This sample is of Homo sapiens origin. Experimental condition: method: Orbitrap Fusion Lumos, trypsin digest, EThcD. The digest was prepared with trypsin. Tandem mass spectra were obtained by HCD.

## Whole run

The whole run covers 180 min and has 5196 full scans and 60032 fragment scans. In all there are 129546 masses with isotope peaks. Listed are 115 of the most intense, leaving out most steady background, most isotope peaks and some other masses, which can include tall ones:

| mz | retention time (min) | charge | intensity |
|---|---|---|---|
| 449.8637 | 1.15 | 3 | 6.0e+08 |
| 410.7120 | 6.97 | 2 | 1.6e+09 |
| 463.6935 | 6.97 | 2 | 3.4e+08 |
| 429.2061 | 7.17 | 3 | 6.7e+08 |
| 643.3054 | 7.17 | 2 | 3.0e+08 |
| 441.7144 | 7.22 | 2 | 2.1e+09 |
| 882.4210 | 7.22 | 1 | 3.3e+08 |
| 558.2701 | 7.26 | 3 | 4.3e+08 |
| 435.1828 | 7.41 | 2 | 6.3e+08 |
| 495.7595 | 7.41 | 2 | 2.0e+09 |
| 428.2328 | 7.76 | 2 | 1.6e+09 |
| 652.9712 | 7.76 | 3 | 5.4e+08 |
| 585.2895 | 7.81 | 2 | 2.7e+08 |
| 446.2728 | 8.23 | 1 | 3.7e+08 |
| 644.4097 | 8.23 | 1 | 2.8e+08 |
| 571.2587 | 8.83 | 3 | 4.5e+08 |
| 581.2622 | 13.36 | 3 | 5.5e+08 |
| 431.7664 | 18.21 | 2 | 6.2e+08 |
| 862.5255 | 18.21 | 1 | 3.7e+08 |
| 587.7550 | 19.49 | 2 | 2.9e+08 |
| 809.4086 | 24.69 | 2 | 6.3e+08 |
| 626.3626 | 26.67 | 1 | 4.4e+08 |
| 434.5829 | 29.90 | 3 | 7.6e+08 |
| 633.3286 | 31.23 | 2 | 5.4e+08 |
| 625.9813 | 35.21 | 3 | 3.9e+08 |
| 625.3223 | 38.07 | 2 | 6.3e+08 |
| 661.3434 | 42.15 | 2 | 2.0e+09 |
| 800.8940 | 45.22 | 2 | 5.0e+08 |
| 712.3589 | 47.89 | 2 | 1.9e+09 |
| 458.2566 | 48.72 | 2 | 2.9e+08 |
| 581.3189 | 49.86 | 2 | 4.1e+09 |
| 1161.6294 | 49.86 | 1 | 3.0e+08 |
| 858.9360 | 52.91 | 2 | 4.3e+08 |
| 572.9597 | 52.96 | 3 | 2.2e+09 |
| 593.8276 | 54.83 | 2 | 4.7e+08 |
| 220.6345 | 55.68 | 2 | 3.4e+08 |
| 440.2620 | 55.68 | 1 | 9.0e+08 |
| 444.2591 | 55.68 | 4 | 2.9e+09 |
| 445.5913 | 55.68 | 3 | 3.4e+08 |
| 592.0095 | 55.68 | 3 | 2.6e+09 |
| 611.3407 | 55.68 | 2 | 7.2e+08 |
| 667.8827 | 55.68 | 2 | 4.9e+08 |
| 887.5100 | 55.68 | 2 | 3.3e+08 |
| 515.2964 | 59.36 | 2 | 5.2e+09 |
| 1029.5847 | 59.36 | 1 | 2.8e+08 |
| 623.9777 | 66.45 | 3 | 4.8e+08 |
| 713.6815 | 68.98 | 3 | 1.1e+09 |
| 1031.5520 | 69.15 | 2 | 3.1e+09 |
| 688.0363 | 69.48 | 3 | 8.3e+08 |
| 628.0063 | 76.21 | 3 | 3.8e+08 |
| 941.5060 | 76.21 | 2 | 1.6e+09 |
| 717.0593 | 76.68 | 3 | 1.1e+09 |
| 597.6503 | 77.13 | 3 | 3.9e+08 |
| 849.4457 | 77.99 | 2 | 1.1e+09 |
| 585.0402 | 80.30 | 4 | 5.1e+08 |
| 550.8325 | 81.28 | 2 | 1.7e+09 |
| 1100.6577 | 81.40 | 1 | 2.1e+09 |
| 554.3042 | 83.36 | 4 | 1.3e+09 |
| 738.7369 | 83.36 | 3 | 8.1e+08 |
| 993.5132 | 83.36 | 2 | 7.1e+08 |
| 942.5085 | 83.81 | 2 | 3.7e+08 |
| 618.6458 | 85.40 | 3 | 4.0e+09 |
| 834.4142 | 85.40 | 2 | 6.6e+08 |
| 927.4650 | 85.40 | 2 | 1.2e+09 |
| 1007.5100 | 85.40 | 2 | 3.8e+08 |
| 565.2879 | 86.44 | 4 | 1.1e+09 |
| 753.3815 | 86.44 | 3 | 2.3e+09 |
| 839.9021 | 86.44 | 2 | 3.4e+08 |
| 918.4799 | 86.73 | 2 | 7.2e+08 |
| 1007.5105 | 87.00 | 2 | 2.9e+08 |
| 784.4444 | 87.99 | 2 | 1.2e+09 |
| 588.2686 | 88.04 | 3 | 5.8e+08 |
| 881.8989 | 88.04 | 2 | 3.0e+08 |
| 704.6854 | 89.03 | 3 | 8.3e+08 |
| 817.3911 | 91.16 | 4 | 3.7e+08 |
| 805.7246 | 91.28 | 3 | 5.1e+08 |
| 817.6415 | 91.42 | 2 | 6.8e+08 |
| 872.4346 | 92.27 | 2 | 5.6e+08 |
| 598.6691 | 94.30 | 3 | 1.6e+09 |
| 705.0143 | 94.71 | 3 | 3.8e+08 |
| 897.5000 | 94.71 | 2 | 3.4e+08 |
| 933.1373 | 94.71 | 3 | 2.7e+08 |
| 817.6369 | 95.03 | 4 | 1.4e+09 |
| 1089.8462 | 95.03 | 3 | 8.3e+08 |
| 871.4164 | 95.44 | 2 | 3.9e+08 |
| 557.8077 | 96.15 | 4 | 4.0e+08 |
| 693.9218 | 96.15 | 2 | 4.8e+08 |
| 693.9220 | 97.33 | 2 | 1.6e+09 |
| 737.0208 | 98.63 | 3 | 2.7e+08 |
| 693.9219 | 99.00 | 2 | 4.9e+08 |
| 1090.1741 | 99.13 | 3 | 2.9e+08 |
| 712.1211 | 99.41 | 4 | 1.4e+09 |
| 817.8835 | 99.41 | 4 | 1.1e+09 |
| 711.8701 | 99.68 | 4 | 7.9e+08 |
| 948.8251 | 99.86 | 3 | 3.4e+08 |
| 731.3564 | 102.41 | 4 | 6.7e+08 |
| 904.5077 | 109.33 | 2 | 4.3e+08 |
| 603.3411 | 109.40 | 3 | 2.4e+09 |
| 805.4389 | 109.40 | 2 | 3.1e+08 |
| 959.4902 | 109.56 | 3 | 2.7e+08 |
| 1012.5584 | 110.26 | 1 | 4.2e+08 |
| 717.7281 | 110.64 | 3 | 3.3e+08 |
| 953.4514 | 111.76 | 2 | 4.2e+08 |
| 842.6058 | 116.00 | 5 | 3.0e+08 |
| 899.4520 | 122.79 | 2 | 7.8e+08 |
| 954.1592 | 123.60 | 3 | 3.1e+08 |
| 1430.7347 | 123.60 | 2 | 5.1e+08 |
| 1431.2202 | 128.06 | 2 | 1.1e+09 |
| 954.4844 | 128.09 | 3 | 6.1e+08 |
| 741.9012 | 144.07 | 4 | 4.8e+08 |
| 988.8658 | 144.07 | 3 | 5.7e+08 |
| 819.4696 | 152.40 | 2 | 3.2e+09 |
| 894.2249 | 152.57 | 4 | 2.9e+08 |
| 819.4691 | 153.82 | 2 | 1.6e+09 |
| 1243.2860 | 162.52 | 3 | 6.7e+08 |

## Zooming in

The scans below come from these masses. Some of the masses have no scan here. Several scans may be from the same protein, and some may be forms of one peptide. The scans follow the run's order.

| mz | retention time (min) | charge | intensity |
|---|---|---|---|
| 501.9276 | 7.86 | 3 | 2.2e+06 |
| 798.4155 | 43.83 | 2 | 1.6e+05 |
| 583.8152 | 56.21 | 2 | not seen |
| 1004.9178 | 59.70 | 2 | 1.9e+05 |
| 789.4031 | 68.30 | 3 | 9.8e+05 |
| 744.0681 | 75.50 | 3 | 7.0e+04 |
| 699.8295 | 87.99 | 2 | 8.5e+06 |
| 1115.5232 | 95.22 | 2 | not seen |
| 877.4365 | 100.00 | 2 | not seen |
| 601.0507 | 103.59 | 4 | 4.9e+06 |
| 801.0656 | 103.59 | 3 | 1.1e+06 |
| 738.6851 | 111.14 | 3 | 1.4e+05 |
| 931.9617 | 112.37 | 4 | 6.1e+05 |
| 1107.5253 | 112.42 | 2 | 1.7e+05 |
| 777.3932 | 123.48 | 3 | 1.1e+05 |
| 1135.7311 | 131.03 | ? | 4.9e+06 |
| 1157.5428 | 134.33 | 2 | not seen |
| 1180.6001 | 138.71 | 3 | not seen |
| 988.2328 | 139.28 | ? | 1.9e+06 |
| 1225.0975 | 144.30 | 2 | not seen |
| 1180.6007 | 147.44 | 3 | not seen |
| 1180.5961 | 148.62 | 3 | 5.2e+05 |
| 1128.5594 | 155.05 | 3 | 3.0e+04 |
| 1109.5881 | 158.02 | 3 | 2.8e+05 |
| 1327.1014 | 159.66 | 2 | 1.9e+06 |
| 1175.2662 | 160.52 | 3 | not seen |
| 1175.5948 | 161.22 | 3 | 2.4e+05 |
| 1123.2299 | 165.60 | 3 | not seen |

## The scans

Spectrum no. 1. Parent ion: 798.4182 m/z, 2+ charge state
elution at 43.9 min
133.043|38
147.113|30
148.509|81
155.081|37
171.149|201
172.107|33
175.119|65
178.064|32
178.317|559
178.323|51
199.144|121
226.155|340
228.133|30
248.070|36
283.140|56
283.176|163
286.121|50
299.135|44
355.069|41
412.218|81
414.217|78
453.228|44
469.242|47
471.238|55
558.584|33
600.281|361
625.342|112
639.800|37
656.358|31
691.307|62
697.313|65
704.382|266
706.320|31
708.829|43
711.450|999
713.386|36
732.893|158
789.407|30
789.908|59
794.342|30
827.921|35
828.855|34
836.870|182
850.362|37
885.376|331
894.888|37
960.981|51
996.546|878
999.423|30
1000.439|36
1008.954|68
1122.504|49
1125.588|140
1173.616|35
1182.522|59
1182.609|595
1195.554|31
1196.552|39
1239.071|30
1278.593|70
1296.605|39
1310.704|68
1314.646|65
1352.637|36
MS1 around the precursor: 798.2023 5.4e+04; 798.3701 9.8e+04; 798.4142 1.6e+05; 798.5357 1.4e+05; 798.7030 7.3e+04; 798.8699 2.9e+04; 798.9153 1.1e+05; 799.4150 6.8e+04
Fragment assignments: 175.119 = y1 +R; 711.450 = y6; 996.546 = y9 +P(+15.99)GD; 1125.588 = y10 +E; 1182.609 = y11 +G; 1310.704 = y12 +K; 704.382 = y13++ +P; 732.893 = y14++ +G; 286.121 = b3 +MGP; 414.217 = b4 +K; 471.238 = b5 +G; 600.281 = b6 +E; 885.376 = b9 +P(+15.99)GD; 453.228 = b5-H2O; 789.407 = precursor-H2O++; 789.908 = precursor-NH3++; 155.081 = int GP; 226.155 = int PK; 228.133 = int NL; 283.176 = int GPK; 412.218 = int PKGE
Top candidate: MGPKGEP(+15.99)GDPVNLLR [70%]
From: Ficolin-3 (FCN3, O75636), if the peptide is right

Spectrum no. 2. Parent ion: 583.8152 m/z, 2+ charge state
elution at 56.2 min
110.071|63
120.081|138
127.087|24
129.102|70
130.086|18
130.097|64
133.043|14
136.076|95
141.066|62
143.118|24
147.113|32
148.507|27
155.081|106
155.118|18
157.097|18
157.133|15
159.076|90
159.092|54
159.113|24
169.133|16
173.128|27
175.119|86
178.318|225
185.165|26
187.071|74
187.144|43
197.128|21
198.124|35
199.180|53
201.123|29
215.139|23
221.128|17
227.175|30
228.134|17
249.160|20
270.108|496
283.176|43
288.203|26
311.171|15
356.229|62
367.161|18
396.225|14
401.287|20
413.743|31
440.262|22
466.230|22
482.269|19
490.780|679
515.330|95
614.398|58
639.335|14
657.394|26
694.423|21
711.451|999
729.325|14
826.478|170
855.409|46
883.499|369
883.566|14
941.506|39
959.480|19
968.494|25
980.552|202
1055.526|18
Fragment assignments: 175.119 = y1 +R; 288.203 = y2 +L; 401.287 = y3 +L; 515.330 = y4 +N; 614.398 = y5 +V; 711.451 = y6 +P; 356.229 = y6++; 826.478 = y7 +D; 413.743 = y7++; 883.499 = y8 +G; 980.552 = y9 +P; 490.780 = y9++; 187.071 = b2 +GE; 694.423 = y6-NH3; 482.269 = y9-NH3++; 159.076 = a2; 127.087 = int PG-CO; 155.081 = int PG; 169.133 = int PV-CO; 197.128 = int PV; 199.180 = int LL-CO; 227.175 = int LL; 228.134 = int NL; 270.108 = int PGD; 311.171 = int PVN; 367.161 = int PGDP; 466.230 = int PGDPV
Top candidate: GEPGDPVNLLR [99%]
From: Ficolin-3 (FCN3, O75636)

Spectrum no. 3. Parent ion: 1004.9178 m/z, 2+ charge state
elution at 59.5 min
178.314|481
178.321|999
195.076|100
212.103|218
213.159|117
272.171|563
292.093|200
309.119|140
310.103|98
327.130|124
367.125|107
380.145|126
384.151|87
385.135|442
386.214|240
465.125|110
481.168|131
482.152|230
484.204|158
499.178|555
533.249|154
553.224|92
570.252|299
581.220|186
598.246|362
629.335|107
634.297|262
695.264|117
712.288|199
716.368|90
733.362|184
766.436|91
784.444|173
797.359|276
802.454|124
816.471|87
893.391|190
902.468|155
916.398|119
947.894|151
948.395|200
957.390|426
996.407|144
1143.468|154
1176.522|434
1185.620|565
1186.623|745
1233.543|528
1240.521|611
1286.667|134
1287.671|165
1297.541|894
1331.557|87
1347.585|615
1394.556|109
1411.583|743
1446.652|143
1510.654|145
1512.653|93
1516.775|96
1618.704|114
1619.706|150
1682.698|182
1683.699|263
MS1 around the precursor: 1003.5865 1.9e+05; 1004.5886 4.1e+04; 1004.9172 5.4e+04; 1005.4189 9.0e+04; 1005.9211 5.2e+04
Fragment assignments: 272.171 = y2 +PR; 1510.654 = y12; 1682.698 = y14 +GD; 947.894 = y16++ +PD; 212.103 = b2 +NP; 327.130 = b3 +D; 384.151 = b4 +G; 499.178 = b5 +D; 195.076 = b2-NH3; 309.119 = b3-H2O; 310.103 = b3-NH3; 367.125 = b4-NH3; 481.168 = b5-H2O; 482.152 = b5-NH3; 996.407 = precursor-NH3++; 948.395 = y16++ 13C; 1683.699 = y14 13C
Top candidate: NPDGDIN(+0.98)GPWC(+57.02)YTMN(+0.98)PR [60%]
From: Apolipoprotein(a) (LPA, P08519), if the peptide is right

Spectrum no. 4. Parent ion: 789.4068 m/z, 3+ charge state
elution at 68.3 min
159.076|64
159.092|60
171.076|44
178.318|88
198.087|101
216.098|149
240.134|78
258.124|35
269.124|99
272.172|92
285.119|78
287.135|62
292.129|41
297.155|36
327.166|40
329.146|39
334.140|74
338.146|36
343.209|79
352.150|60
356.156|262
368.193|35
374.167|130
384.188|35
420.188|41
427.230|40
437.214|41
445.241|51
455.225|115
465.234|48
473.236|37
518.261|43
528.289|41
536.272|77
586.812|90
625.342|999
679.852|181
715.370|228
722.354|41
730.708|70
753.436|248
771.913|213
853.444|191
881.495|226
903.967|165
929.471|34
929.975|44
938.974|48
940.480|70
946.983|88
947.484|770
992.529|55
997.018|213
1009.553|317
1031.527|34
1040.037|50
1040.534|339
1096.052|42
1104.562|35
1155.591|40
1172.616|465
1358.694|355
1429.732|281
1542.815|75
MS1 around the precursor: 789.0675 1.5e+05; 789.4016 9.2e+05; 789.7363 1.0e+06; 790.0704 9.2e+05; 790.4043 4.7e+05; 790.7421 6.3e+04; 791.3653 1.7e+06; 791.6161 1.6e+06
Fragment assignments: none
Top candidate: unidentified

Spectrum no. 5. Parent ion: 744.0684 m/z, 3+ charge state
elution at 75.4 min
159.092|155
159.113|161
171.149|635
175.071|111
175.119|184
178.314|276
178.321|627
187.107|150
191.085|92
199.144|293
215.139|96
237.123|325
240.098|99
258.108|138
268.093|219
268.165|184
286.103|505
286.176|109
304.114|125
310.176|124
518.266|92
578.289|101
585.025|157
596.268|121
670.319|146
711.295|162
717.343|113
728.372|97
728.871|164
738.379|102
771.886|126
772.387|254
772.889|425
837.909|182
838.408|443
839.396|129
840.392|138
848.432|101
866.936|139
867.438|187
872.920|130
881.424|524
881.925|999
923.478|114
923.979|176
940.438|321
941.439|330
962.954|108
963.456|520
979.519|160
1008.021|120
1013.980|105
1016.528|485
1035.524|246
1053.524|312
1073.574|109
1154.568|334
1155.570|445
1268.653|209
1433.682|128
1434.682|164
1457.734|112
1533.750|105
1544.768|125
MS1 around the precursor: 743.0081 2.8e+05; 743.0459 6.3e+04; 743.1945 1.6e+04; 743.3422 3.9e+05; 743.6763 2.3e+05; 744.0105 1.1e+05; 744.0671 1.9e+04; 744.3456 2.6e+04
Fragment assignments: 310.176 = y2 +YK; 738.379 = y6; 1433.682 = y11; 717.343 = y11++; 866.936 = y14++ +TVV; 923.478 = y15++ +L; 1016.528 = y17++ +SV; 199.144 = b2 +VV; 286.176 = b3 +S; 1035.524 = y8-H2O; 518.266 = y8-H2O++; 1008.021 = y17-NH3++; 268.165 = b3-H2O; 171.149 = a2; 159.092 = W immonium; 867.438 = y14++ 13C; 923.979 = y15++ 13C; 1434.682 = y11 13C
Top candidate: VVSVLTVVHQDW(+15.99)LNGKEYK [40%]
From: Immunoglobulin heavy constant gamma 2 (IGHG2, P01859), if the peptide is right

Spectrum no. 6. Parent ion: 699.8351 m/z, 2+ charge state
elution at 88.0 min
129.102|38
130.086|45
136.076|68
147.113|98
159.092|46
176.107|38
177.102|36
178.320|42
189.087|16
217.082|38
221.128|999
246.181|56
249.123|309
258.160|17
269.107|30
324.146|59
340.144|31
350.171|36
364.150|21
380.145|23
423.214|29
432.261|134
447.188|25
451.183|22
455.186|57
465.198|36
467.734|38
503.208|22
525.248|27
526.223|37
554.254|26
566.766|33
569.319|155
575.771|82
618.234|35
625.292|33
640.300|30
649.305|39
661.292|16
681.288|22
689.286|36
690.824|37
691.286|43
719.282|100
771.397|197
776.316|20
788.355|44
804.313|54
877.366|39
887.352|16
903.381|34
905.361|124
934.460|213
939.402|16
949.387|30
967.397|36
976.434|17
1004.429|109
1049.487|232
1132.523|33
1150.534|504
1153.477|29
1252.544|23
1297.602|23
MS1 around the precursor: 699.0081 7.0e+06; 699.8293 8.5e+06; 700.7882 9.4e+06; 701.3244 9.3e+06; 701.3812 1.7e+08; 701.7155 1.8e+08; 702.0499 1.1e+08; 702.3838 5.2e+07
Fragment assignments: 147.113 = y1 +K; 246.181 = y2 +V; 432.261 = y3 +W; 569.319 = y4 +H; 771.397 = y6 +AM; 934.460 = y7 +Y; 467.734 = y7++; 1049.487 = y8 +D; 525.248 = y8++; 1150.534 = y9 +T; 575.771 = y9++; 1297.602 = y10 +F; 649.305 = y10++; 249.123 = b2 +TF; 350.171 = b3 +T; 465.198 = b4 +D; 967.397 = b8; 1153.477 = b9 +W; 1252.544 = b10 +V; 129.102 = y1-H2O; 130.086 = y1-NH3; 1132.523 = y9-H2O; 566.766 = y9-H2O++; 640.300 = y10-H2O++; 447.188 = b4-H2O; 681.288 = b6-H2O; 949.387 = b8-H2O; 221.128 = a2; 939.402 = a8; 690.824 = precursor-H2O++; 189.087 = int TD-CO; 217.082 = int TD; 269.107 = int MH; 324.146 = int HW; 340.144 = int AMH; 364.150 = int FTD; 380.145 = int TDY; 423.214 = int HWV; 451.183 = int TDYA; 455.186 = int MHW; 503.208 = int YAMH; 526.223 = int AMHW; 554.254 = int MHWV; 136.076 = Y immonium; 159.092 = W immonium
Top candidate: TFTDYAMHWVK [90%]

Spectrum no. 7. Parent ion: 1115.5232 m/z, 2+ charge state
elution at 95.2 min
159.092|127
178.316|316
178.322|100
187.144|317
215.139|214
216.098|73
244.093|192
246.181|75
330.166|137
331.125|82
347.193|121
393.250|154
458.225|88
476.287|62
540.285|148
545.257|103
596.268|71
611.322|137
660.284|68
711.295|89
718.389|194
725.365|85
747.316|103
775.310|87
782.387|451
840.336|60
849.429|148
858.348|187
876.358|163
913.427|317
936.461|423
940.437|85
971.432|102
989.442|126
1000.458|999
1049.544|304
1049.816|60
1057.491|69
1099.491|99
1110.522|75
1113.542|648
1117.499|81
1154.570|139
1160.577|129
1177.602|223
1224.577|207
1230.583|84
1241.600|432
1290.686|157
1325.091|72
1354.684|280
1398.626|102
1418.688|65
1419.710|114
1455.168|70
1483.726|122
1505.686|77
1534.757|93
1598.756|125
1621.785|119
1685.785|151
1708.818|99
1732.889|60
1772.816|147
Fragment assignments: 246.181 = y2 +VK; 393.250 = y3 +F; 540.285 = y4 +M(+15.99); 611.322 = y5 +A; 725.365 = y6 +N; 782.387 = y7 +G; 913.427 = y8 +M; 1000.458 = y9 +S; 1113.542 = y10 +L; 1241.600 = y11 +Q; 1354.684 = y12 +L; 1483.726 = y13 +E; 1598.756 = y14 +D; 1685.785 = y15 +S; 1772.816 = y16 +S; 215.139 = b2 +TL; 330.166 = b3 +N(+0.98); 458.225 = b4 +Q; 545.257 = b5 +S; 747.316 = b7 +SD; 876.358 = b8 +E; 989.442 = b9 +L; 1117.499 = b10 +Q; 1230.583 = b11 +L; 1505.686 = b14 +SMG; 476.287 = y4-CH4SO; 718.389 = y7-CH4SO; 849.429 = y8-CH4SO; 936.461 = y9-CH4SO; 1049.544 = y10-CH4SO; 1177.602 = y11-CH4SO; 1224.577 = y11-NH3; 1290.686 = y12-CH4SO; 1534.757 = y14-CH4SO; 1621.785 = y15-CH4SO; 1708.818 = y16-CH4SO; 858.348 = b8-H2O; 971.432 = b9-H2O; 1099.491 = b10-H2O; 187.144 = a2; 216.098 = int QS; 244.093 = int N(+0.98)Q; 331.125 = int N(+0.98)QS
Top candidate: TLN(+0.98)QSSDELQLSMGNAM(+15.99)FVK [98%]
From: Alpha-1-antichymotrypsin (SERPINA3, P01011)

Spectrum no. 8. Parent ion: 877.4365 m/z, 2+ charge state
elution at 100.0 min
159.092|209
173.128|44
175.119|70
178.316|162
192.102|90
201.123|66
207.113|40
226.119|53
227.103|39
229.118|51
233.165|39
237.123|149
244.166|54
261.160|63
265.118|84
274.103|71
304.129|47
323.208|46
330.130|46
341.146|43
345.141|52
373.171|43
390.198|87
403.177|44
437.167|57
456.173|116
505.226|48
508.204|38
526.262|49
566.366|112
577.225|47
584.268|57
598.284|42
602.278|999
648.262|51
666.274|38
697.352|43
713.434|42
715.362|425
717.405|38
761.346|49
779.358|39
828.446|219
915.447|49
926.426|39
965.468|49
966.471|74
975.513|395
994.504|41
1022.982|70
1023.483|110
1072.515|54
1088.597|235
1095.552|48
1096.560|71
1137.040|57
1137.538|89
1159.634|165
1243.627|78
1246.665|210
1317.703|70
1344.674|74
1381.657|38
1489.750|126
Fragment assignments: 390.198 = y3 +QDK; 505.226 = y4 +D; 602.278 = y5 +P; 715.362 = y6 +L; 828.446 = y7 +I; 975.513 = y8 +F; 1088.597 = y9 +L; 1159.634 = y10 +A; 1246.665 = y11 +S; 1317.703 = y12 +A; 1489.750 = y14 +GN(+0.98); 265.118 = b2 +YT; 437.167 = b4 +GN(+0.98); 508.204 = b5 +A; 666.274 = b7 +SA; 779.358 = b8 +L; 926.426 = b9 +F; 373.171 = y3-NH3; 584.268 = y5-H2O; 697.352 = y6-H2O; 304.129 = b3-H2O; 577.225 = b6-H2O; 648.262 = b7-H2O; 761.346 = b8-H2O; 237.123 = a2; 233.165 = int LF-CO; 261.160 = int LF; 274.103 = int TGN(+0.98); 341.146 = int PDQ; 345.141 = int TGN(+0.98)A; 456.173 = int PDQD
Top candidate: YTGN(+0.98)ASALFILPDQDK [99%]
From: Alpha-1-antichymotrypsin (SERPINA3, P01011)

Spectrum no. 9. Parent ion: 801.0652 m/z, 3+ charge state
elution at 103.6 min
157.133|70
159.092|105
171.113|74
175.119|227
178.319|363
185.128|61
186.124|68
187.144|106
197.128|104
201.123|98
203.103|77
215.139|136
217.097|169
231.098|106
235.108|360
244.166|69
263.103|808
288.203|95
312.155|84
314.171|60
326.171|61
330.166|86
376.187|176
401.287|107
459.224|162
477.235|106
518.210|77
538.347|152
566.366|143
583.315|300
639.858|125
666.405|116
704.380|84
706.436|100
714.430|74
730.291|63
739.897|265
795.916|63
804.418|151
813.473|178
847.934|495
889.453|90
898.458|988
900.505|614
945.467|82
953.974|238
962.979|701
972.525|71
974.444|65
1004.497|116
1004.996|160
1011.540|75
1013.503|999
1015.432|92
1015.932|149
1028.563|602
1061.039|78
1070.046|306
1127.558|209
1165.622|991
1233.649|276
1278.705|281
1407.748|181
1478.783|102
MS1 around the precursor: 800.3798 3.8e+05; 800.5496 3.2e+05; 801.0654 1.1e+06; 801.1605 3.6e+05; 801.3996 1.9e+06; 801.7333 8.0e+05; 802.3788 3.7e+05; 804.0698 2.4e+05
Fragment assignments: 175.119 = y1 +R; 288.203 = y2 +L; 401.287 = y3 +L; 538.347 = y4 +H; 666.405 = y5 +Q; 813.473 = y6 +F; 900.505 = y7 +S; 1028.563 = y8 +Q; 1165.622 = y9 +H; 583.315 = y9++; 1278.705 = y10 +I; 639.858 = y10++; 1407.748 = y11 +E; 704.380 = y11++; 1478.783 = y12 +A; 739.897 = y12++; 804.418 = y13++ +E; 847.934 = y14++ +S; 898.458 = y15++ +T; 962.979 = y16++ +E; 1013.503 = y17++ +T; 1070.046 = y18++ +L; 1127.558 = y19++ +N(+0.98); 263.103 = b2 +FN(+0.98); 376.187 = b3 +L; 477.235 = b4 +T; 1011.540 = y8-NH3; 889.453 = y15-H2O++; 953.974 = y16-H2O++; 1004.497 = y17-H2O++; 1004.996 = y17-NH3++; 1061.039 = y18-H2O++; 459.224 = b4-H2O; 235.108 = a2; 187.144 = int LT-CO; 197.128 = int LT-H2O; 203.103 = int TE-CO; 215.139 = int LT; 231.098 = int TE; 312.155 = int N(+0.98)LT-H2O; 314.171 = int AEI; 330.166 = int N(+0.98)LT
Top candidate: FN(+0.98)LTETSEAEIHQSFQHLLR [99%]
From: Alpha-1-antichymotrypsin (SERPINA3, P01011)

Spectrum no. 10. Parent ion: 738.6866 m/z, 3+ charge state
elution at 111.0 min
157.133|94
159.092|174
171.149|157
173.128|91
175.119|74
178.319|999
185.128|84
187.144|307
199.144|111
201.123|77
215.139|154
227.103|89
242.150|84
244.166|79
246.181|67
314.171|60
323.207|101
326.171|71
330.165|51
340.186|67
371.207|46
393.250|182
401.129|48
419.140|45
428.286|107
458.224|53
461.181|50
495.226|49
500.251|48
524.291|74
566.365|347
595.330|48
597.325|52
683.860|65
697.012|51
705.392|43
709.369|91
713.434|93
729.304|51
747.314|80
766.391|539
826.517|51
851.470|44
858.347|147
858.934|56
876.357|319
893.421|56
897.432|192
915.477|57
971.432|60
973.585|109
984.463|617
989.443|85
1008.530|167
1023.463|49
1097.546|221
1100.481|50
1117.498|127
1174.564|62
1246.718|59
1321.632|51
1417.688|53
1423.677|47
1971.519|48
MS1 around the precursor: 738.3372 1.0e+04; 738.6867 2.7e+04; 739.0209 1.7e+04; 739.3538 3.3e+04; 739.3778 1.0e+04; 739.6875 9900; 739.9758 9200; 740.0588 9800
Compared with scan 7, this peptide measures about 15.99 Da lighter. Recurring here: scan 7's b3, b4, b7, b8, b9, b10, y2 and y3. Shifted by that mass: scan 7's y4 to 524.291, y5 to 595.330, y6 to 709.369, y7 to 766.391, y8 to 897.432.
Fragment assignments: 246.181 = y2 +VK; 393.250 = y3 +F; 524.291 = y4 +M; 595.330 = y5 +A; 709.369 = y6 +N; 766.391 = y7 +G; 897.432 = y8 +M; 984.463 = y9 +S; 1097.546 = y10 +L; 215.139 = b2 +TL; 330.165 = b3 +N(+0.98); 458.224 = b4 +Q; 747.314 = b7 +SSD; 876.357 = b8 +E; 989.443 = b9 +L; 1117.498 = b10 +Q; 729.304 = b7-H2O; 858.347 = b8-H2O; 971.432 = b9-H2O; 1100.481 = b10-NH3; 187.144 = a2; 173.128 = int LS-CO; 201.123 = int LS; 242.150 = int LQ; 419.140 = int SSDE
Top candidate: TLN(+0.98)QSSDELQLSMGNAMFVK [95%]
From: Alpha-1-antichymotrypsin (SERPINA3, P01011)

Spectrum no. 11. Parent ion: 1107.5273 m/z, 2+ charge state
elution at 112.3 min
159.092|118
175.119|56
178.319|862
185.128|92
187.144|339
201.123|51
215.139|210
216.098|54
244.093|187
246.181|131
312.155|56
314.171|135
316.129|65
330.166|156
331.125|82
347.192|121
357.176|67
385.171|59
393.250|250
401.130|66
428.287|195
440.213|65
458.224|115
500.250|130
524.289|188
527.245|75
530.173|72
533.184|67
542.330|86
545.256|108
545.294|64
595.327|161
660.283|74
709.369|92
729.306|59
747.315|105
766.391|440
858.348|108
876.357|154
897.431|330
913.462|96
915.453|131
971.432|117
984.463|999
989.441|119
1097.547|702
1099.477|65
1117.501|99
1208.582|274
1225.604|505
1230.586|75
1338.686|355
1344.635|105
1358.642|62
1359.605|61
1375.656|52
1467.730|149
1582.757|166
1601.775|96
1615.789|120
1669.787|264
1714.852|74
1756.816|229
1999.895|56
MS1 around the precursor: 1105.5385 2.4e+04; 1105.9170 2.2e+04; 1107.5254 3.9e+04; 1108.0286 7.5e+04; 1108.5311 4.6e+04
The same neutral mass as scan 10, in a different charge state. Recurring here: that scan's y3, y4, y5, y6, y7, y8, y9 and y10.
Fragment assignments: 246.181 = y2 +VK; 393.250 = y3 +F; 524.289 = y4 +M; 595.327 = y5 +A; 709.369 = y6 +N; 766.391 = y7 +G; 897.431 = y8 +M; 984.463 = y9 +S; 1097.547 = y10 +L; 1225.604 = y11 +Q; 1338.686 = y12 +L; 1467.730 = y13 +E; 1582.757 = y14 +D; 1669.787 = y15 +S; 1756.816 = y16 +S; 1999.895 = y18 +N(+0.98)Q; 215.139 = b2 +TL; 330.166 = b3 +N(+0.98); 458.224 = b4 +Q; 545.256 = b5 +S; 747.315 = b7 +SD; 876.357 = b8 +E; 989.441 = b9 +L; 1117.501 = b10 +Q; 1230.586 = b11 +L; 1208.582 = y11-NH3; 312.155 = b3-H2O; 440.213 = b4-H2O; 527.245 = b5-H2O; 729.306 = b7-H2O; 858.348 = b8-H2O; 971.432 = b9-H2O; 187.144 = a2; 201.123 = int LS; 216.098 = int QS; 244.093 = int N(+0.98)Q; 331.125 = int N(+0.98)QS; 357.176 = int LN(+0.98)Q
Top candidate: TLN(+0.98)QSSDELQLSMGNAMFVK [99%]
From: Alpha-1-antichymotrypsin (SERPINA3, P01011)

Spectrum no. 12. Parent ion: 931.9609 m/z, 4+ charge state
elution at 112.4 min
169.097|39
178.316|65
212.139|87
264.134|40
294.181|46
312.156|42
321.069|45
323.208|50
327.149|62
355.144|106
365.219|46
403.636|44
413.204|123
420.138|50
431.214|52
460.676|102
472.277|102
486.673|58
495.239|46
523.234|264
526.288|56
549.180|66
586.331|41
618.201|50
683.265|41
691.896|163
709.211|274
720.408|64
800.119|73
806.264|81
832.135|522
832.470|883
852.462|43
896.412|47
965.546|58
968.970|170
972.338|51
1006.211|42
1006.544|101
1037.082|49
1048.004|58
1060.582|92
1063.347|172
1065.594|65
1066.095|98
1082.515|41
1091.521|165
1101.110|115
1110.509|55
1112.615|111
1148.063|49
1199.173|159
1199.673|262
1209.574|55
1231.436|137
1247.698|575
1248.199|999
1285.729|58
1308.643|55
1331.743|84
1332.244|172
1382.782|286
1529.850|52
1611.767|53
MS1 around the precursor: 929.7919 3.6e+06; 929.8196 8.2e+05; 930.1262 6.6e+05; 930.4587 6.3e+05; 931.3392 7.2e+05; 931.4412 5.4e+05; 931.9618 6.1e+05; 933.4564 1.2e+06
Fragment assignments: 720.408 = y6; 1060.582 = y9 +PKD; 1285.729 = y11 +PK; 1382.782 = y12 +P; 691.896 = y12++; 1529.850 = y13 +F; 1037.082 = y18++; 1065.594 = y19++ +G; 1101.110 = y20++ +A; 1199.173 = y22++ +PV; 1247.698 = y23++ +P; 832.135 = y23+++; 1331.743 = y25++ +PA; 1006.211 = y28+++ +PPC(+57.02); 321.069 = b2 +C(+57.02)C(+57.02); 420.138 = b3 +V; 549.180 = b4 +E; 709.211 = b5 +C(+57.02); 806.264 = b6 +P; 1063.347 = b8 +PC(+57.02); 1231.436 = b10 +PA; 586.331 = y10-NH3++; 294.181 = int PPV; 323.208 = int PPK; 355.144 = int C(+57.02)PP; 365.219 = int APPV; 523.234 = int PPC(+57.02)PA; 832.470 = y23+++ 13C; 1006.544 = y28+++ 13C; 1066.095 = y19++ 13C; 1199.673 = y22++ 13C; 1248.199 = y23++ 13C; 1332.244 = y25++ 13C
Top candidate: C(+57.02)C(+57.02)VEC(+57.02)PPC(+57.02)PAPPVAGPSVFLFPPKPKDTLMISR [99%]
From: Immunoglobulin heavy constant gamma 2 (IGHG2, P01859)

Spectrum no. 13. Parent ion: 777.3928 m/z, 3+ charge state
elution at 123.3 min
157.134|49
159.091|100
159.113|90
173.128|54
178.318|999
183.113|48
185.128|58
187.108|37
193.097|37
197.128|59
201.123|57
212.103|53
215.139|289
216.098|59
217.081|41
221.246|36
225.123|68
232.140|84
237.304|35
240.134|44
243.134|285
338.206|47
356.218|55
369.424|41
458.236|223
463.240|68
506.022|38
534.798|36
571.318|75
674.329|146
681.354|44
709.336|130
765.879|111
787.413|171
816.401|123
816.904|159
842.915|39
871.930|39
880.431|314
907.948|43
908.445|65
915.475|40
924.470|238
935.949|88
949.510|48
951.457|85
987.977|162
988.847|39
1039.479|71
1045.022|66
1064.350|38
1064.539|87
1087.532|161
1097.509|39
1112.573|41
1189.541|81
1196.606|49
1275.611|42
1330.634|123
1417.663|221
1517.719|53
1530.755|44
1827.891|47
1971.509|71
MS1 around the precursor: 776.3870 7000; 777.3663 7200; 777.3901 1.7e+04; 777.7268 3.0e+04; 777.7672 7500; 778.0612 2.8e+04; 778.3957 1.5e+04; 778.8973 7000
Fragment assignments: 232.140 = y2 +GR; 458.236 = y4 +PE; 674.329 = y6 +CL; 787.413 = y7 +L; 924.470 = y8 +H; 1087.532 = y9 +Y; 1330.634 = y11 +GW; 1417.663 = y12 +S; 709.336 = y12++; 1530.755 = y13 +L; 765.879 = y13++; 816.401 = y14++ +T; 987.977 = y18++; 243.134 = b2 +EL; 356.218 = b3 +L; 880.431 = b16++; 842.915 = y15-H2O++; 935.949 = y17-NH3++; 225.123 = b2-H2O; 338.206 = b3-H2O; 681.354 = b7-H2O; 215.139 = a2; 173.128 = int LS-CO; 183.113 = int LS-H2O; 201.123 = int LS; 216.098 = int SQ; 159.091 = W immonium; 816.904 = y14++ 13C
Top candidate: ELLSQGATLSGWYHLCLPEGR [99%]
From: Ficolin-3 (FCN3, O75636)

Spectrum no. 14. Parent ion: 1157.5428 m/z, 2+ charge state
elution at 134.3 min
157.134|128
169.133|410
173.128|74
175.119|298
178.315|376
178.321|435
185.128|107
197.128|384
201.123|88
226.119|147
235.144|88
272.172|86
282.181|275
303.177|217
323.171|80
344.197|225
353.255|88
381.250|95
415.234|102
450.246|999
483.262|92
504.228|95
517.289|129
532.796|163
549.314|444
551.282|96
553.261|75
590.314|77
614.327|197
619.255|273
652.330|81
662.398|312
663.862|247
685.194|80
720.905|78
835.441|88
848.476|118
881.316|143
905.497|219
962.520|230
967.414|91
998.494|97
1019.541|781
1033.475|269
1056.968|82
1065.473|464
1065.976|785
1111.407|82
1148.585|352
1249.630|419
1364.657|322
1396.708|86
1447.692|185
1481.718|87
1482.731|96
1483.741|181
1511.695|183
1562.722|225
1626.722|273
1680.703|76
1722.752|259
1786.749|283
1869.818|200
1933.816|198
Fragment assignments: 175.119 = y1 +R; 303.177 = y2 +Q; 450.246 = y3 +F; 549.314 = y4 +V; 662.398 = y5 +L; 848.476 = y6 +W; 905.497 = y7 +G; 962.520 = y8 +G; 1019.541 = y9 +G; 1148.585 = y10 +E; 1249.630 = y11 +T; 1364.657 = y12 +D; 1511.695 = y13 +M(+15.99); 1626.722 = y14 +D; 1786.749 = y15 +C(+57.02); 1933.816 = y16 +F; 967.414 = y16++; 1065.473 = y18++ +PV; 185.128 = b2 +AL; 282.181 = b3 +P; 381.250 = b4 +V; 1447.692 = y13-CH4SO; 1562.722 = y14-CH4SO; 1722.752 = y15-CH4SO; 1869.818 = y16-CH4SO; 1033.475 = y18-CH4SO++; 1056.968 = y18-NH3++; 157.134 = a2; 353.255 = a4; 169.133 = int PV-CO; 197.128 = int PV; 344.197 = int PVF; 504.228 = int PVFC(+57.02); 619.255 = int PVFC(+57.02)D; 1065.976 = y18++ 13C
Top candidate: ALPVFC(+57.02)DM(+15.99)DTEGGGWLVFQR [90%]
From: Ficolin-3 (FCN3, O75636)

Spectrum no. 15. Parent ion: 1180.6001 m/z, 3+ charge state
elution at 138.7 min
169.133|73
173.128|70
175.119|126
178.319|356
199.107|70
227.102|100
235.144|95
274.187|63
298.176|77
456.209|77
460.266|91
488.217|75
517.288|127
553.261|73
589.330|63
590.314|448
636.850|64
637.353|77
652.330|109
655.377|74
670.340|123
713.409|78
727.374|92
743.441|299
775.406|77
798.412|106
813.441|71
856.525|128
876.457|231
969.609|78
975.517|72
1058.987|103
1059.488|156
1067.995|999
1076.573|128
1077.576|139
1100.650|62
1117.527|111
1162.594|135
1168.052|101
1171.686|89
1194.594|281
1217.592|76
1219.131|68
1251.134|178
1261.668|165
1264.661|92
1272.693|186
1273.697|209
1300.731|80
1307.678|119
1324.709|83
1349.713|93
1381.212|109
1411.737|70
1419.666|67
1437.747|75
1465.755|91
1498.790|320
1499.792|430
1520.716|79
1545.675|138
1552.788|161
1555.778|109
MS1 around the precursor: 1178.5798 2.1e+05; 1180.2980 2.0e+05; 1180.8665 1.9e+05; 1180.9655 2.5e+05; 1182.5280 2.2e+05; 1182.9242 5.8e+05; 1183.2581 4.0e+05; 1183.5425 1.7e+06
Fragment assignments: 175.119 = y1 +R; 743.441 = y6; 856.525 = y7 +L; 969.609 = y8 +L; 1100.650 = y9 +M; 1171.686 = y10 +A; 1300.731 = y11 +E; 1194.594 = y20++; 1251.134 = y21++ +L; 1307.678 = y22++ +I; 1381.212 = y23++ +F; 1437.747 = y24++ +L; 1162.594 = y20-CH4SO++; 1219.131 = y21-CH4SO++
Top candidate: YTGNASALFILPDQDKM(+15.99)EEVEAMLLPETLKR with an M+1 precursor [80%]; or YTGNASALFILP(+15.99)DQDKMEEVEAMLLPETLKR with an M+1 precursor [5%]
The site of the modification is ambiguous.
From: Alpha-1-antichymotrypsin (SERPINA3, P01011)

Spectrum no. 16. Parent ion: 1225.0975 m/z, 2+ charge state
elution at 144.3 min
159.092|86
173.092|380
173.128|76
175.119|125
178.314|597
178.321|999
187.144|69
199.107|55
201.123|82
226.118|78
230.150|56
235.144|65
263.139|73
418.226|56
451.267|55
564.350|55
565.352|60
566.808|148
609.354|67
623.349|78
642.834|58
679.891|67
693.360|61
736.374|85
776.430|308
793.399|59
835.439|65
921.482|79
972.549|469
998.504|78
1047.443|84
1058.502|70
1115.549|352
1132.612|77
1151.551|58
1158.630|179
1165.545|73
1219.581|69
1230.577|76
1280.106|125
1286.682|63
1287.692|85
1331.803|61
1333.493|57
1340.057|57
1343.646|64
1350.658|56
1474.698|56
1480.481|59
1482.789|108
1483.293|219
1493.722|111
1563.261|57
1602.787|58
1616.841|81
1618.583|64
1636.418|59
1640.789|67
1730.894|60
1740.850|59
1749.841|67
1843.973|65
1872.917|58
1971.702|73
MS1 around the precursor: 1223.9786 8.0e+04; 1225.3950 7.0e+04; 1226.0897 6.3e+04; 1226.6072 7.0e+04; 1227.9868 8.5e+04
Fragment assignments: 175.119 = y1 +R; 451.267 = y3 +YL; 564.350 = y4 +I; 776.430 = y6 +PD; 972.549 = y8 +PV; 1158.630 = y9 +W; 1287.692 = y10 +Q(+0.98); 1616.841 = y13 +SEL; 1730.894 = y14 +N; 1843.973 = y15 +L; 187.144 = a2; 159.092 = W immonium
Top candidate: TIDQ(+0.98)M(+15.99)LNSELQ(+0.98)WPVPDIYLR [55%]; or TIDQ(+0.98)M(+15.99)LN(+0.98)SELQWPVPDIYLR [15%]; or TIDQM(+15.99)LNSELQ(+0.98)WPVPDIYLR with an M+1 precursor [15%]; or TIDQM(+15.99)LN(+0.98)SELQ(+0.98)WPVPDIYLR [5%]
From: Apolipoprotein B-100 (APOB, P04114)

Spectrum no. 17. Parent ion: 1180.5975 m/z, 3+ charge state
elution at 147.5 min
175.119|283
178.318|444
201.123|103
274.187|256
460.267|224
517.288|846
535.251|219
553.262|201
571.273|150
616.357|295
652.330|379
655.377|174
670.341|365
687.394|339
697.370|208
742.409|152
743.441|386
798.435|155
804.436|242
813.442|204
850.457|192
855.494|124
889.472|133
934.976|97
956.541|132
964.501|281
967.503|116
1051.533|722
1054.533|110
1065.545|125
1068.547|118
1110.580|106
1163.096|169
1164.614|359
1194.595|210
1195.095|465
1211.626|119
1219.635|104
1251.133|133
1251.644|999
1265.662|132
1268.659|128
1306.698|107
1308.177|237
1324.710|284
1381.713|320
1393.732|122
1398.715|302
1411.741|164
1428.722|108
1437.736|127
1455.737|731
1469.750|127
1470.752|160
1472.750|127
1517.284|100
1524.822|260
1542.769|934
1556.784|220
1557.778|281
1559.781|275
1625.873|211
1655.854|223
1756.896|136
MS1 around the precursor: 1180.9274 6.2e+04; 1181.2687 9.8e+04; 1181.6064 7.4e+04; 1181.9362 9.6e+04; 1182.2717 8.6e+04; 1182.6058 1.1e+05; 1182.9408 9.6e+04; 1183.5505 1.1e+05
Fragment assignments: 175.119 = y1 +R; 743.441 = y6; 1195.095 = y20++; 1251.644 = y21++ +L; 1308.177 = y22++ +I; 1381.713 = y23++ +F; 1517.284 = y26++ +SAL; 1655.854 = y14-H2O; 1163.096 = y20-CH4SO++; 1219.635 = y21-CH4SO++
Top candidate: YTGNASALFILPDQ(+0.98)DKMEEVEAM(+15.99)LLPETLKR [50%]
From: Alpha-1-antichymotrypsin (SERPINA3, P01011), if the peptide is right

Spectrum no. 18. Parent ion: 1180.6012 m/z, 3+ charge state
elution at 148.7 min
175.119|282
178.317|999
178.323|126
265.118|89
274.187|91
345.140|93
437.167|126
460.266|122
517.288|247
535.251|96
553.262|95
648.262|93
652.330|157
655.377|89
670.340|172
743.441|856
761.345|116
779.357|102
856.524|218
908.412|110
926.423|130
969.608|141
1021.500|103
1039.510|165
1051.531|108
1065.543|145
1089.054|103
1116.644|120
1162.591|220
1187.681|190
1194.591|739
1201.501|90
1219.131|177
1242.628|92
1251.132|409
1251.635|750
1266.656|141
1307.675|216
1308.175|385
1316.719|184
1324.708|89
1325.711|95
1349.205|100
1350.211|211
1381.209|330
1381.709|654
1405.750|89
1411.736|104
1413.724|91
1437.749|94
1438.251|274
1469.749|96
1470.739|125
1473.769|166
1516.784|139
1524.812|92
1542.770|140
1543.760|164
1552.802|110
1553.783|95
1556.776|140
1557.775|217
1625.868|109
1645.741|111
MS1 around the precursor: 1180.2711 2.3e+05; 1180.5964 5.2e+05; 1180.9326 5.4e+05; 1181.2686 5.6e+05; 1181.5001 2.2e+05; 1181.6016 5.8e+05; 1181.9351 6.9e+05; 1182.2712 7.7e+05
Relative to scan 8, the neutral mass is about 1785.92 Da heavier. Recurring here: that scan's b2, b4, b8 and b9.
Fragment assignments: 175.119 = y1 +R; 743.441 = y6; 856.524 = y7 +L; 969.608 = y8 +L; 1116.644 = y9 +M(+15.99); 1187.681 = y10 +A; 1316.719 = y11 +E; 1194.591 = y20++; 1251.132 = y21++ +L; 1307.675 = y22++ +I; 1381.209 = y23++ +F; 1437.749 = y24++ +L; 1516.784 = y26++ +SA; 265.118 = b2 +YT; 437.167 = b4 +GN(+0.98); 779.357 = b8; 926.423 = b9 +F; 1039.510 = b10 +I; 1162.591 = y20-CH4SO++; 1219.131 = y21-CH4SO++; 1242.628 = y21-NH3++; 1349.205 = y23-CH4SO++; 1405.750 = y24-CH4SO++; 648.262 = b7-H2O; 761.345 = b8-H2O; 908.412 = b9-H2O; 1021.500 = b10-H2O; 345.140 = int TGN(+0.98)A; 1251.635 = y21++ 13C; 1308.175 = y22++ 13C; 1381.709 = y23++ 13C; 1438.251 = y24++ 13C
Top candidate: YTGN(+0.98)ASALFILPDQDKMEEVEAM(+15.99)LLPETLKR [85%]
From: Alpha-1-antichymotrypsin (SERPINA3, P01011)

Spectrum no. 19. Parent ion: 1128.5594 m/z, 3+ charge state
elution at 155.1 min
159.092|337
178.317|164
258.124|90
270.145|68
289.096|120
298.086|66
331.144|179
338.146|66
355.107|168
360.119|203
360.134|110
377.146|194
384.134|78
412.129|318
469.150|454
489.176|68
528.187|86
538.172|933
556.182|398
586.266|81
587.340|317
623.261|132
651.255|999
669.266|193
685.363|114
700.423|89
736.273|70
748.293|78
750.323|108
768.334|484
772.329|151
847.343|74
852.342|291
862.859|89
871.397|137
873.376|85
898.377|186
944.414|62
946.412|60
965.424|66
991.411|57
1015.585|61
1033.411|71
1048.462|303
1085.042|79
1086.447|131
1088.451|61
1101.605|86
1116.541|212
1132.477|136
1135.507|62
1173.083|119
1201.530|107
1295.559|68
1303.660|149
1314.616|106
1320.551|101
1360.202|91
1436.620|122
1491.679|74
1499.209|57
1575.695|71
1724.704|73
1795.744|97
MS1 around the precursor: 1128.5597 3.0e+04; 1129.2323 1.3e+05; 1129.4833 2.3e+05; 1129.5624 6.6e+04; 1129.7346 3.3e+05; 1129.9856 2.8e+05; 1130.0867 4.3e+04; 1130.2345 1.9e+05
Fragment assignments: 587.340 = y5; 700.423 = y6 +L; 1015.585 = y9 +AML; 1116.541 = y19++; 1173.083 = y20++ +L
Top candidate: YTGN(+0.98)ASALFILPDQDKM(+15.99)EEVEAMLLPETLK [55%]
From: Alpha-1-antichymotrypsin (SERPINA3, P01011), if the peptide is right

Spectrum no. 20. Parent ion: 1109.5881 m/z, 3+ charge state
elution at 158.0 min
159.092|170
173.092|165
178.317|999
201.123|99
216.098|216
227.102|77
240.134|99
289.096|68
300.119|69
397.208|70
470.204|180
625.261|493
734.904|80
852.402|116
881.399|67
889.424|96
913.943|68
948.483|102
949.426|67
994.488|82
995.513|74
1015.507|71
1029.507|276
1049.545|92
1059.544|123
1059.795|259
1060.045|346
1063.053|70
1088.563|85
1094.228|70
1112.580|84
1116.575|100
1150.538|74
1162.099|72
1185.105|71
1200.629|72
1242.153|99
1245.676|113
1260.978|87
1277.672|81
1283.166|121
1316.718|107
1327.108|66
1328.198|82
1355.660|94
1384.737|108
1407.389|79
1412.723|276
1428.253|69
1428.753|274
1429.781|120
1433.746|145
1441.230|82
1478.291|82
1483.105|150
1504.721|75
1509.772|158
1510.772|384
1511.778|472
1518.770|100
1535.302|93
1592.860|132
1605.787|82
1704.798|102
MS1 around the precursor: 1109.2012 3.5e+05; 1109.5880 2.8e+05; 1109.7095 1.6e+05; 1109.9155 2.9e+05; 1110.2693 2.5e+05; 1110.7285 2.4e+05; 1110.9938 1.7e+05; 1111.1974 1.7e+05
Fragment assignments: 913.943 = y16++; 1328.198 = y24++; 1384.737 = y25++ +L; 1428.253 = y26++ +S; 1535.302 = y28++ +DV; 1242.153 = b22++; 1277.672 = b23++ +A; 240.134 = b2-H2O
Top candidate: EKDVSLTAFVLIALHEAKDIC(+57.02)EAQVNSLGR [60%]
From: Complement C3 (C3, Q2UVX4, Bos taurus), a common contaminant, if the peptide is right

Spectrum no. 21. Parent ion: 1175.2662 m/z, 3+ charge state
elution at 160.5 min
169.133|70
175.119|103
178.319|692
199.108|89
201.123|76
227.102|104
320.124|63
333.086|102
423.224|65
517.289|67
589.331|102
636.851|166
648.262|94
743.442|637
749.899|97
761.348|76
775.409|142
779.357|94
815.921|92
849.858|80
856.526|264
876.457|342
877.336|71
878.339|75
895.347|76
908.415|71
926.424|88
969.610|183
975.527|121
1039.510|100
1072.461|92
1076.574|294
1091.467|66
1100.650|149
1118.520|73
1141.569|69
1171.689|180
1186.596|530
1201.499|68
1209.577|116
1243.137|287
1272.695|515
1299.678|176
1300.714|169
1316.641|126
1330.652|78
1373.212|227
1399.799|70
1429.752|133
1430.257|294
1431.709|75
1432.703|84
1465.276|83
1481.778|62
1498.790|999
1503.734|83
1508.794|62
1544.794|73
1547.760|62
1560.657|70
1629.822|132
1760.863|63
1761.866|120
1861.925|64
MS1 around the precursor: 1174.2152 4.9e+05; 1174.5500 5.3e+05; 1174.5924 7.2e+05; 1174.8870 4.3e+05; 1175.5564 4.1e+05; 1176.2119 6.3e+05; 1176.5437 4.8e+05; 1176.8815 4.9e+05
Compared with scan 18, this peptide measures about 16.01 Da lighter. Recurring here: scan 18's b8, b9, b10, y1, y6, y7 and y8. Moved by the same mass, divided by the ion's charge: that scan's y9 to 1100.650, y10 to 1171.689, y20++ to 1186.596, y21++ to 1243.137, y22++ to 1299.678.
Fragment assignments: 175.119 = y1 +R; 743.442 = y6; 856.526 = y7 +L; 969.610 = y8 +L; 1100.650 = y9 +M; 1171.689 = y10 +A; 1399.799 = y12 +VE; 1186.596 = y20++; 1243.137 = y21++ +L; 1299.678 = y22++ +I; 1373.212 = y23++ +F; 1429.752 = y24++ +L; 1465.276 = y25++ +A; 1508.794 = y26++ +S; 779.357 = b8; 926.424 = b9 +F; 1039.510 = b10 +I; 648.262 = b7-H2O; 761.348 = b8-H2O; 908.415 = b9-H2O; 1430.257 = y24++ 13C
Top candidate: YTGN(+0.98)ASALFILPDQDKMEEVEAMLLPETLKR [80%]
From: Alpha-1-antichymotrypsin (SERPINA3, P01011), if the peptide is right

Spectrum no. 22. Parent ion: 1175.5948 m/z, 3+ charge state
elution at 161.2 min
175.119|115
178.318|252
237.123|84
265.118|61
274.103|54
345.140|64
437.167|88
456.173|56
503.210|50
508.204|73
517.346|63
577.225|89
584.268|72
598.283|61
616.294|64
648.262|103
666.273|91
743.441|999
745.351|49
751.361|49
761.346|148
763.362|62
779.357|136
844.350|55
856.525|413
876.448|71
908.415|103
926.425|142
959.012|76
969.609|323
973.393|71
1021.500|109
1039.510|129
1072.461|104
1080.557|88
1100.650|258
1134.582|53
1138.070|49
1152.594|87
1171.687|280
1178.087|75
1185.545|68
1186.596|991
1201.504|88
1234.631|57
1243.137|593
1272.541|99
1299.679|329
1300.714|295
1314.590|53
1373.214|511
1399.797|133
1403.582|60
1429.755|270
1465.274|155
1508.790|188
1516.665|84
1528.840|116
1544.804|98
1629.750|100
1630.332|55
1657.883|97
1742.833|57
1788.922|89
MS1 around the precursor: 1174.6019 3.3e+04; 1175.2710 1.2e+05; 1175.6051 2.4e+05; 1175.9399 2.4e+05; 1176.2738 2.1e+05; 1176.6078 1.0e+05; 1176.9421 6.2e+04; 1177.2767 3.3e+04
Fragment assignments: 175.119 = y1 +R; 517.346 = y4 +TLK; 743.441 = y6 +PE; 856.525 = y7 +L; 969.609 = y8 +L; 1100.650 = y9 +M; 1171.687 = y10 +A; 1399.797 = y12 +VE; 1528.840 = y13 +E; 1657.883 = y14 +E; 1788.922 = y15 +M; 959.012 = y16++ +K; 1080.557 = y18++ +QD; 1138.070 = y19++ +D; 1186.596 = y20++ +P; 1243.137 = y21++ +L; 1299.679 = y22++ +I; 1373.214 = y23++ +F; 1429.755 = y24++ +L; 1465.274 = y25++ +A; 1508.790 = y26++ +S; 1630.332 = y29++ +GN(+0.98)A; 265.118 = b2 +YT; 437.167 = b4 +GN(+0.98); 508.204 = b5 +A; 666.273 = b7 +SA; 779.357 = b8 +L; 926.425 = b9 +F; 1039.510 = b10 +I; 1152.594 = b11 +L; 1178.087 = y20-NH3++; 1234.631 = y21-NH3++; 577.225 = b6-H2O; 648.262 = b7-H2O; 761.346 = b8-H2O; 908.415 = b9-H2O; 1021.500 = b10-H2O; 1134.582 = b11-H2O; 237.123 = a2; 751.361 = a8; 274.103 = int TGN(+0.98); 345.140 = int TGN(+0.98)A; 456.173 = int PDQD; 584.268 = int PDQDK
Top candidate: YTGN(+0.98)ASALFILPDQDKMEEVEAMLLPETLKR with an M+1 precursor [90%]
From: Alpha-1-antichymotrypsin (SERPINA3, P01011)

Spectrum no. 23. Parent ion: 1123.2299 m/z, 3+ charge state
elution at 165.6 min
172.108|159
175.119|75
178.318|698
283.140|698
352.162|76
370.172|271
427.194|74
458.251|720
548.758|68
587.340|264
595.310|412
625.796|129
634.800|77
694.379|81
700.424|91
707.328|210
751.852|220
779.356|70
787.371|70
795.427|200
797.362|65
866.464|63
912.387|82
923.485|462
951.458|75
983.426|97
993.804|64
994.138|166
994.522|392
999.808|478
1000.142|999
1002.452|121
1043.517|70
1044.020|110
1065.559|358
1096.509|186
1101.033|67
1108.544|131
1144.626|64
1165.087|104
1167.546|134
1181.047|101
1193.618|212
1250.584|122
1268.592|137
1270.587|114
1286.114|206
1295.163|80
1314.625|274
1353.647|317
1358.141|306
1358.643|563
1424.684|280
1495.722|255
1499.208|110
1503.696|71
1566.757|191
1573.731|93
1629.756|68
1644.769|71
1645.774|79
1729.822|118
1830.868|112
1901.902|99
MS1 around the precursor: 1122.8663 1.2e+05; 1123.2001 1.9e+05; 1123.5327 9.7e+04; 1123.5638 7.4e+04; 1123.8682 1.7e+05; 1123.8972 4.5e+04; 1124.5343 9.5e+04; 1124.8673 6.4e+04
Against scan 18, the neutral mass is about 172.11 Da lighter. Recurring here: scan 18's b8. Moved by the same mass, divided by the ion's charge: scan 18's y11 to 1144.626 (y10 here), y20++ to 1108.544 (y19++ here), y21++ to 1165.087 (y20++ here), y23++ to 1295.163 (y22++ here).
Fragment assignments: 587.340 = y5; 700.424 = y6 +L; 1144.626 = y10; 1108.544 = y19++; 1165.087 = y20++ +L; 1295.163 = y22++ +FI; 779.356 = b8
Top candidate: YTGN(+0.98)ASALFILPDQDKMEEVEAMLLPETLK [50%]
From: Alpha-1-antichymotrypsin (SERPINA3, P01011), if the peptide is right

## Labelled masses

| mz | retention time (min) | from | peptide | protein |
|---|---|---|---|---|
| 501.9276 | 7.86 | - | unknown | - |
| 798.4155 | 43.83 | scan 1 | MGPKGEP(+15.99)GDPVNLLR (uncertain) | FCN3, if the peptide is right |
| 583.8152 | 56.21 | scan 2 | GEPGDPVNLLR | FCN3 |
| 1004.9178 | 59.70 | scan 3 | NPDGDIN(+0.98)GPWC(+57.02)YTMN(+0.98)PR (uncertain) | LPA, if the peptide is right |
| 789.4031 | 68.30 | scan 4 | unknown | - |
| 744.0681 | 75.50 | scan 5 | VVSVLTVVHQDW(+15.99)LNGKEYK (only a guess) | IGHG2, if the peptide is right |
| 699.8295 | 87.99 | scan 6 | TFTDYAMHWVK | - |
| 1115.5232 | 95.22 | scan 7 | TLN(+0.98)QSSDELQLSMGNAM(+15.99)FVK | SERPINA3 |
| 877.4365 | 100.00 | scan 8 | YTGN(+0.98)ASALFILPDQDK | SERPINA3 |
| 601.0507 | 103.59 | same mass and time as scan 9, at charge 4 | FN(+0.98)LTETSEAEIHQSFQHLLR | SERPINA3 |
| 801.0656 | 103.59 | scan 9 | FN(+0.98)LTETSEAEIHQSFQHLLR | SERPINA3 |
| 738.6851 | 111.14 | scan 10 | TLN(+0.98)QSSDELQLSMGNAMFVK | SERPINA3 |
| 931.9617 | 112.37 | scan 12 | C(+57.02)C(+57.02)VEC(+57.02)PPC(+57.02)PAPPVAGPSVFLFPPKPKDTLMISR | IGHG2 |
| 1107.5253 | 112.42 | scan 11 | TLN(+0.98)QSSDELQLSMGNAMFVK | SERPINA3 |
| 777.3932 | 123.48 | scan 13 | ELLSQGATLSGWYHLCLPEGR | FCN3 |
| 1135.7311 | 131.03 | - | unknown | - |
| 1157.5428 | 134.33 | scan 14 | ALPVFC(+57.02)DM(+15.99)DTEGGGWLVFQR | FCN3 |
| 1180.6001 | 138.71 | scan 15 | YTGNASALFILPDQDKM(+15.99)EEVEAMLLPETLKR with an M+1 precursor (site uncertain) | SERPINA3 |
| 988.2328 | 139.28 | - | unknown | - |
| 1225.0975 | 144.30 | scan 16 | TIDQ(+0.98)M(+15.99)LNSELQ(+0.98)WPVPDIYLR (modification uncertain) | APOB |
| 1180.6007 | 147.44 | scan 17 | YTGNASALFILPDQ(+0.98)DKMEEVEAM(+15.99)LLPETLKR (uncertain) | SERPINA3, if the peptide is right |
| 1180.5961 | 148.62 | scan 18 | YTGN(+0.98)ASALFILPDQDKMEEVEAM(+15.99)LLPETLKR | SERPINA3 |
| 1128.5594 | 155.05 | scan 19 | YTGN(+0.98)ASALFILPDQDKM(+15.99)EEVEAMLLPETLK (uncertain) | SERPINA3, if the peptide is right |
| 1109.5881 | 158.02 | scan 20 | EKDVSLTAFVLIALHEAKDIC(+57.02)EAQVNSLGR (uncertain) | C3 of Bos taurus, a contaminant, if the peptide is right |
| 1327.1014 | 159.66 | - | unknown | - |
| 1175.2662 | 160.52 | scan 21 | YTGN(+0.98)ASALFILPDQDKMEEVEAMLLPETLKR (uncertain) | SERPINA3, if the peptide is right |
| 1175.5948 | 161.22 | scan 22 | YTGN(+0.98)ASALFILPDQDKMEEVEAMLLPETLKR with an M+1 precursor | SERPINA3 |
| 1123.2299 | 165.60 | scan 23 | YTGN(+0.98)ASALFILPDQDKMEEVEAMLLPETLK (uncertain) | SERPINA3, if the peptide is right |

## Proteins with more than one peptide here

- Scans 2, 13 and 14: 3 peptides of Ficolin-3 (FCN3, O75636). These scans cover residues 75-85 and 95-135 of its 299 residues. Scan 1 may belong here too.
- Scans 7, 8, 9, 10, 11, 15, 18 and 22: 4 peptides of Alpha-1-antichymotrypsin (SERPINA3, P01011). These scans cover residues 105-144 and 268-298 of its 423 residues. Scans 17, 19, 21 and 23 may belong here too.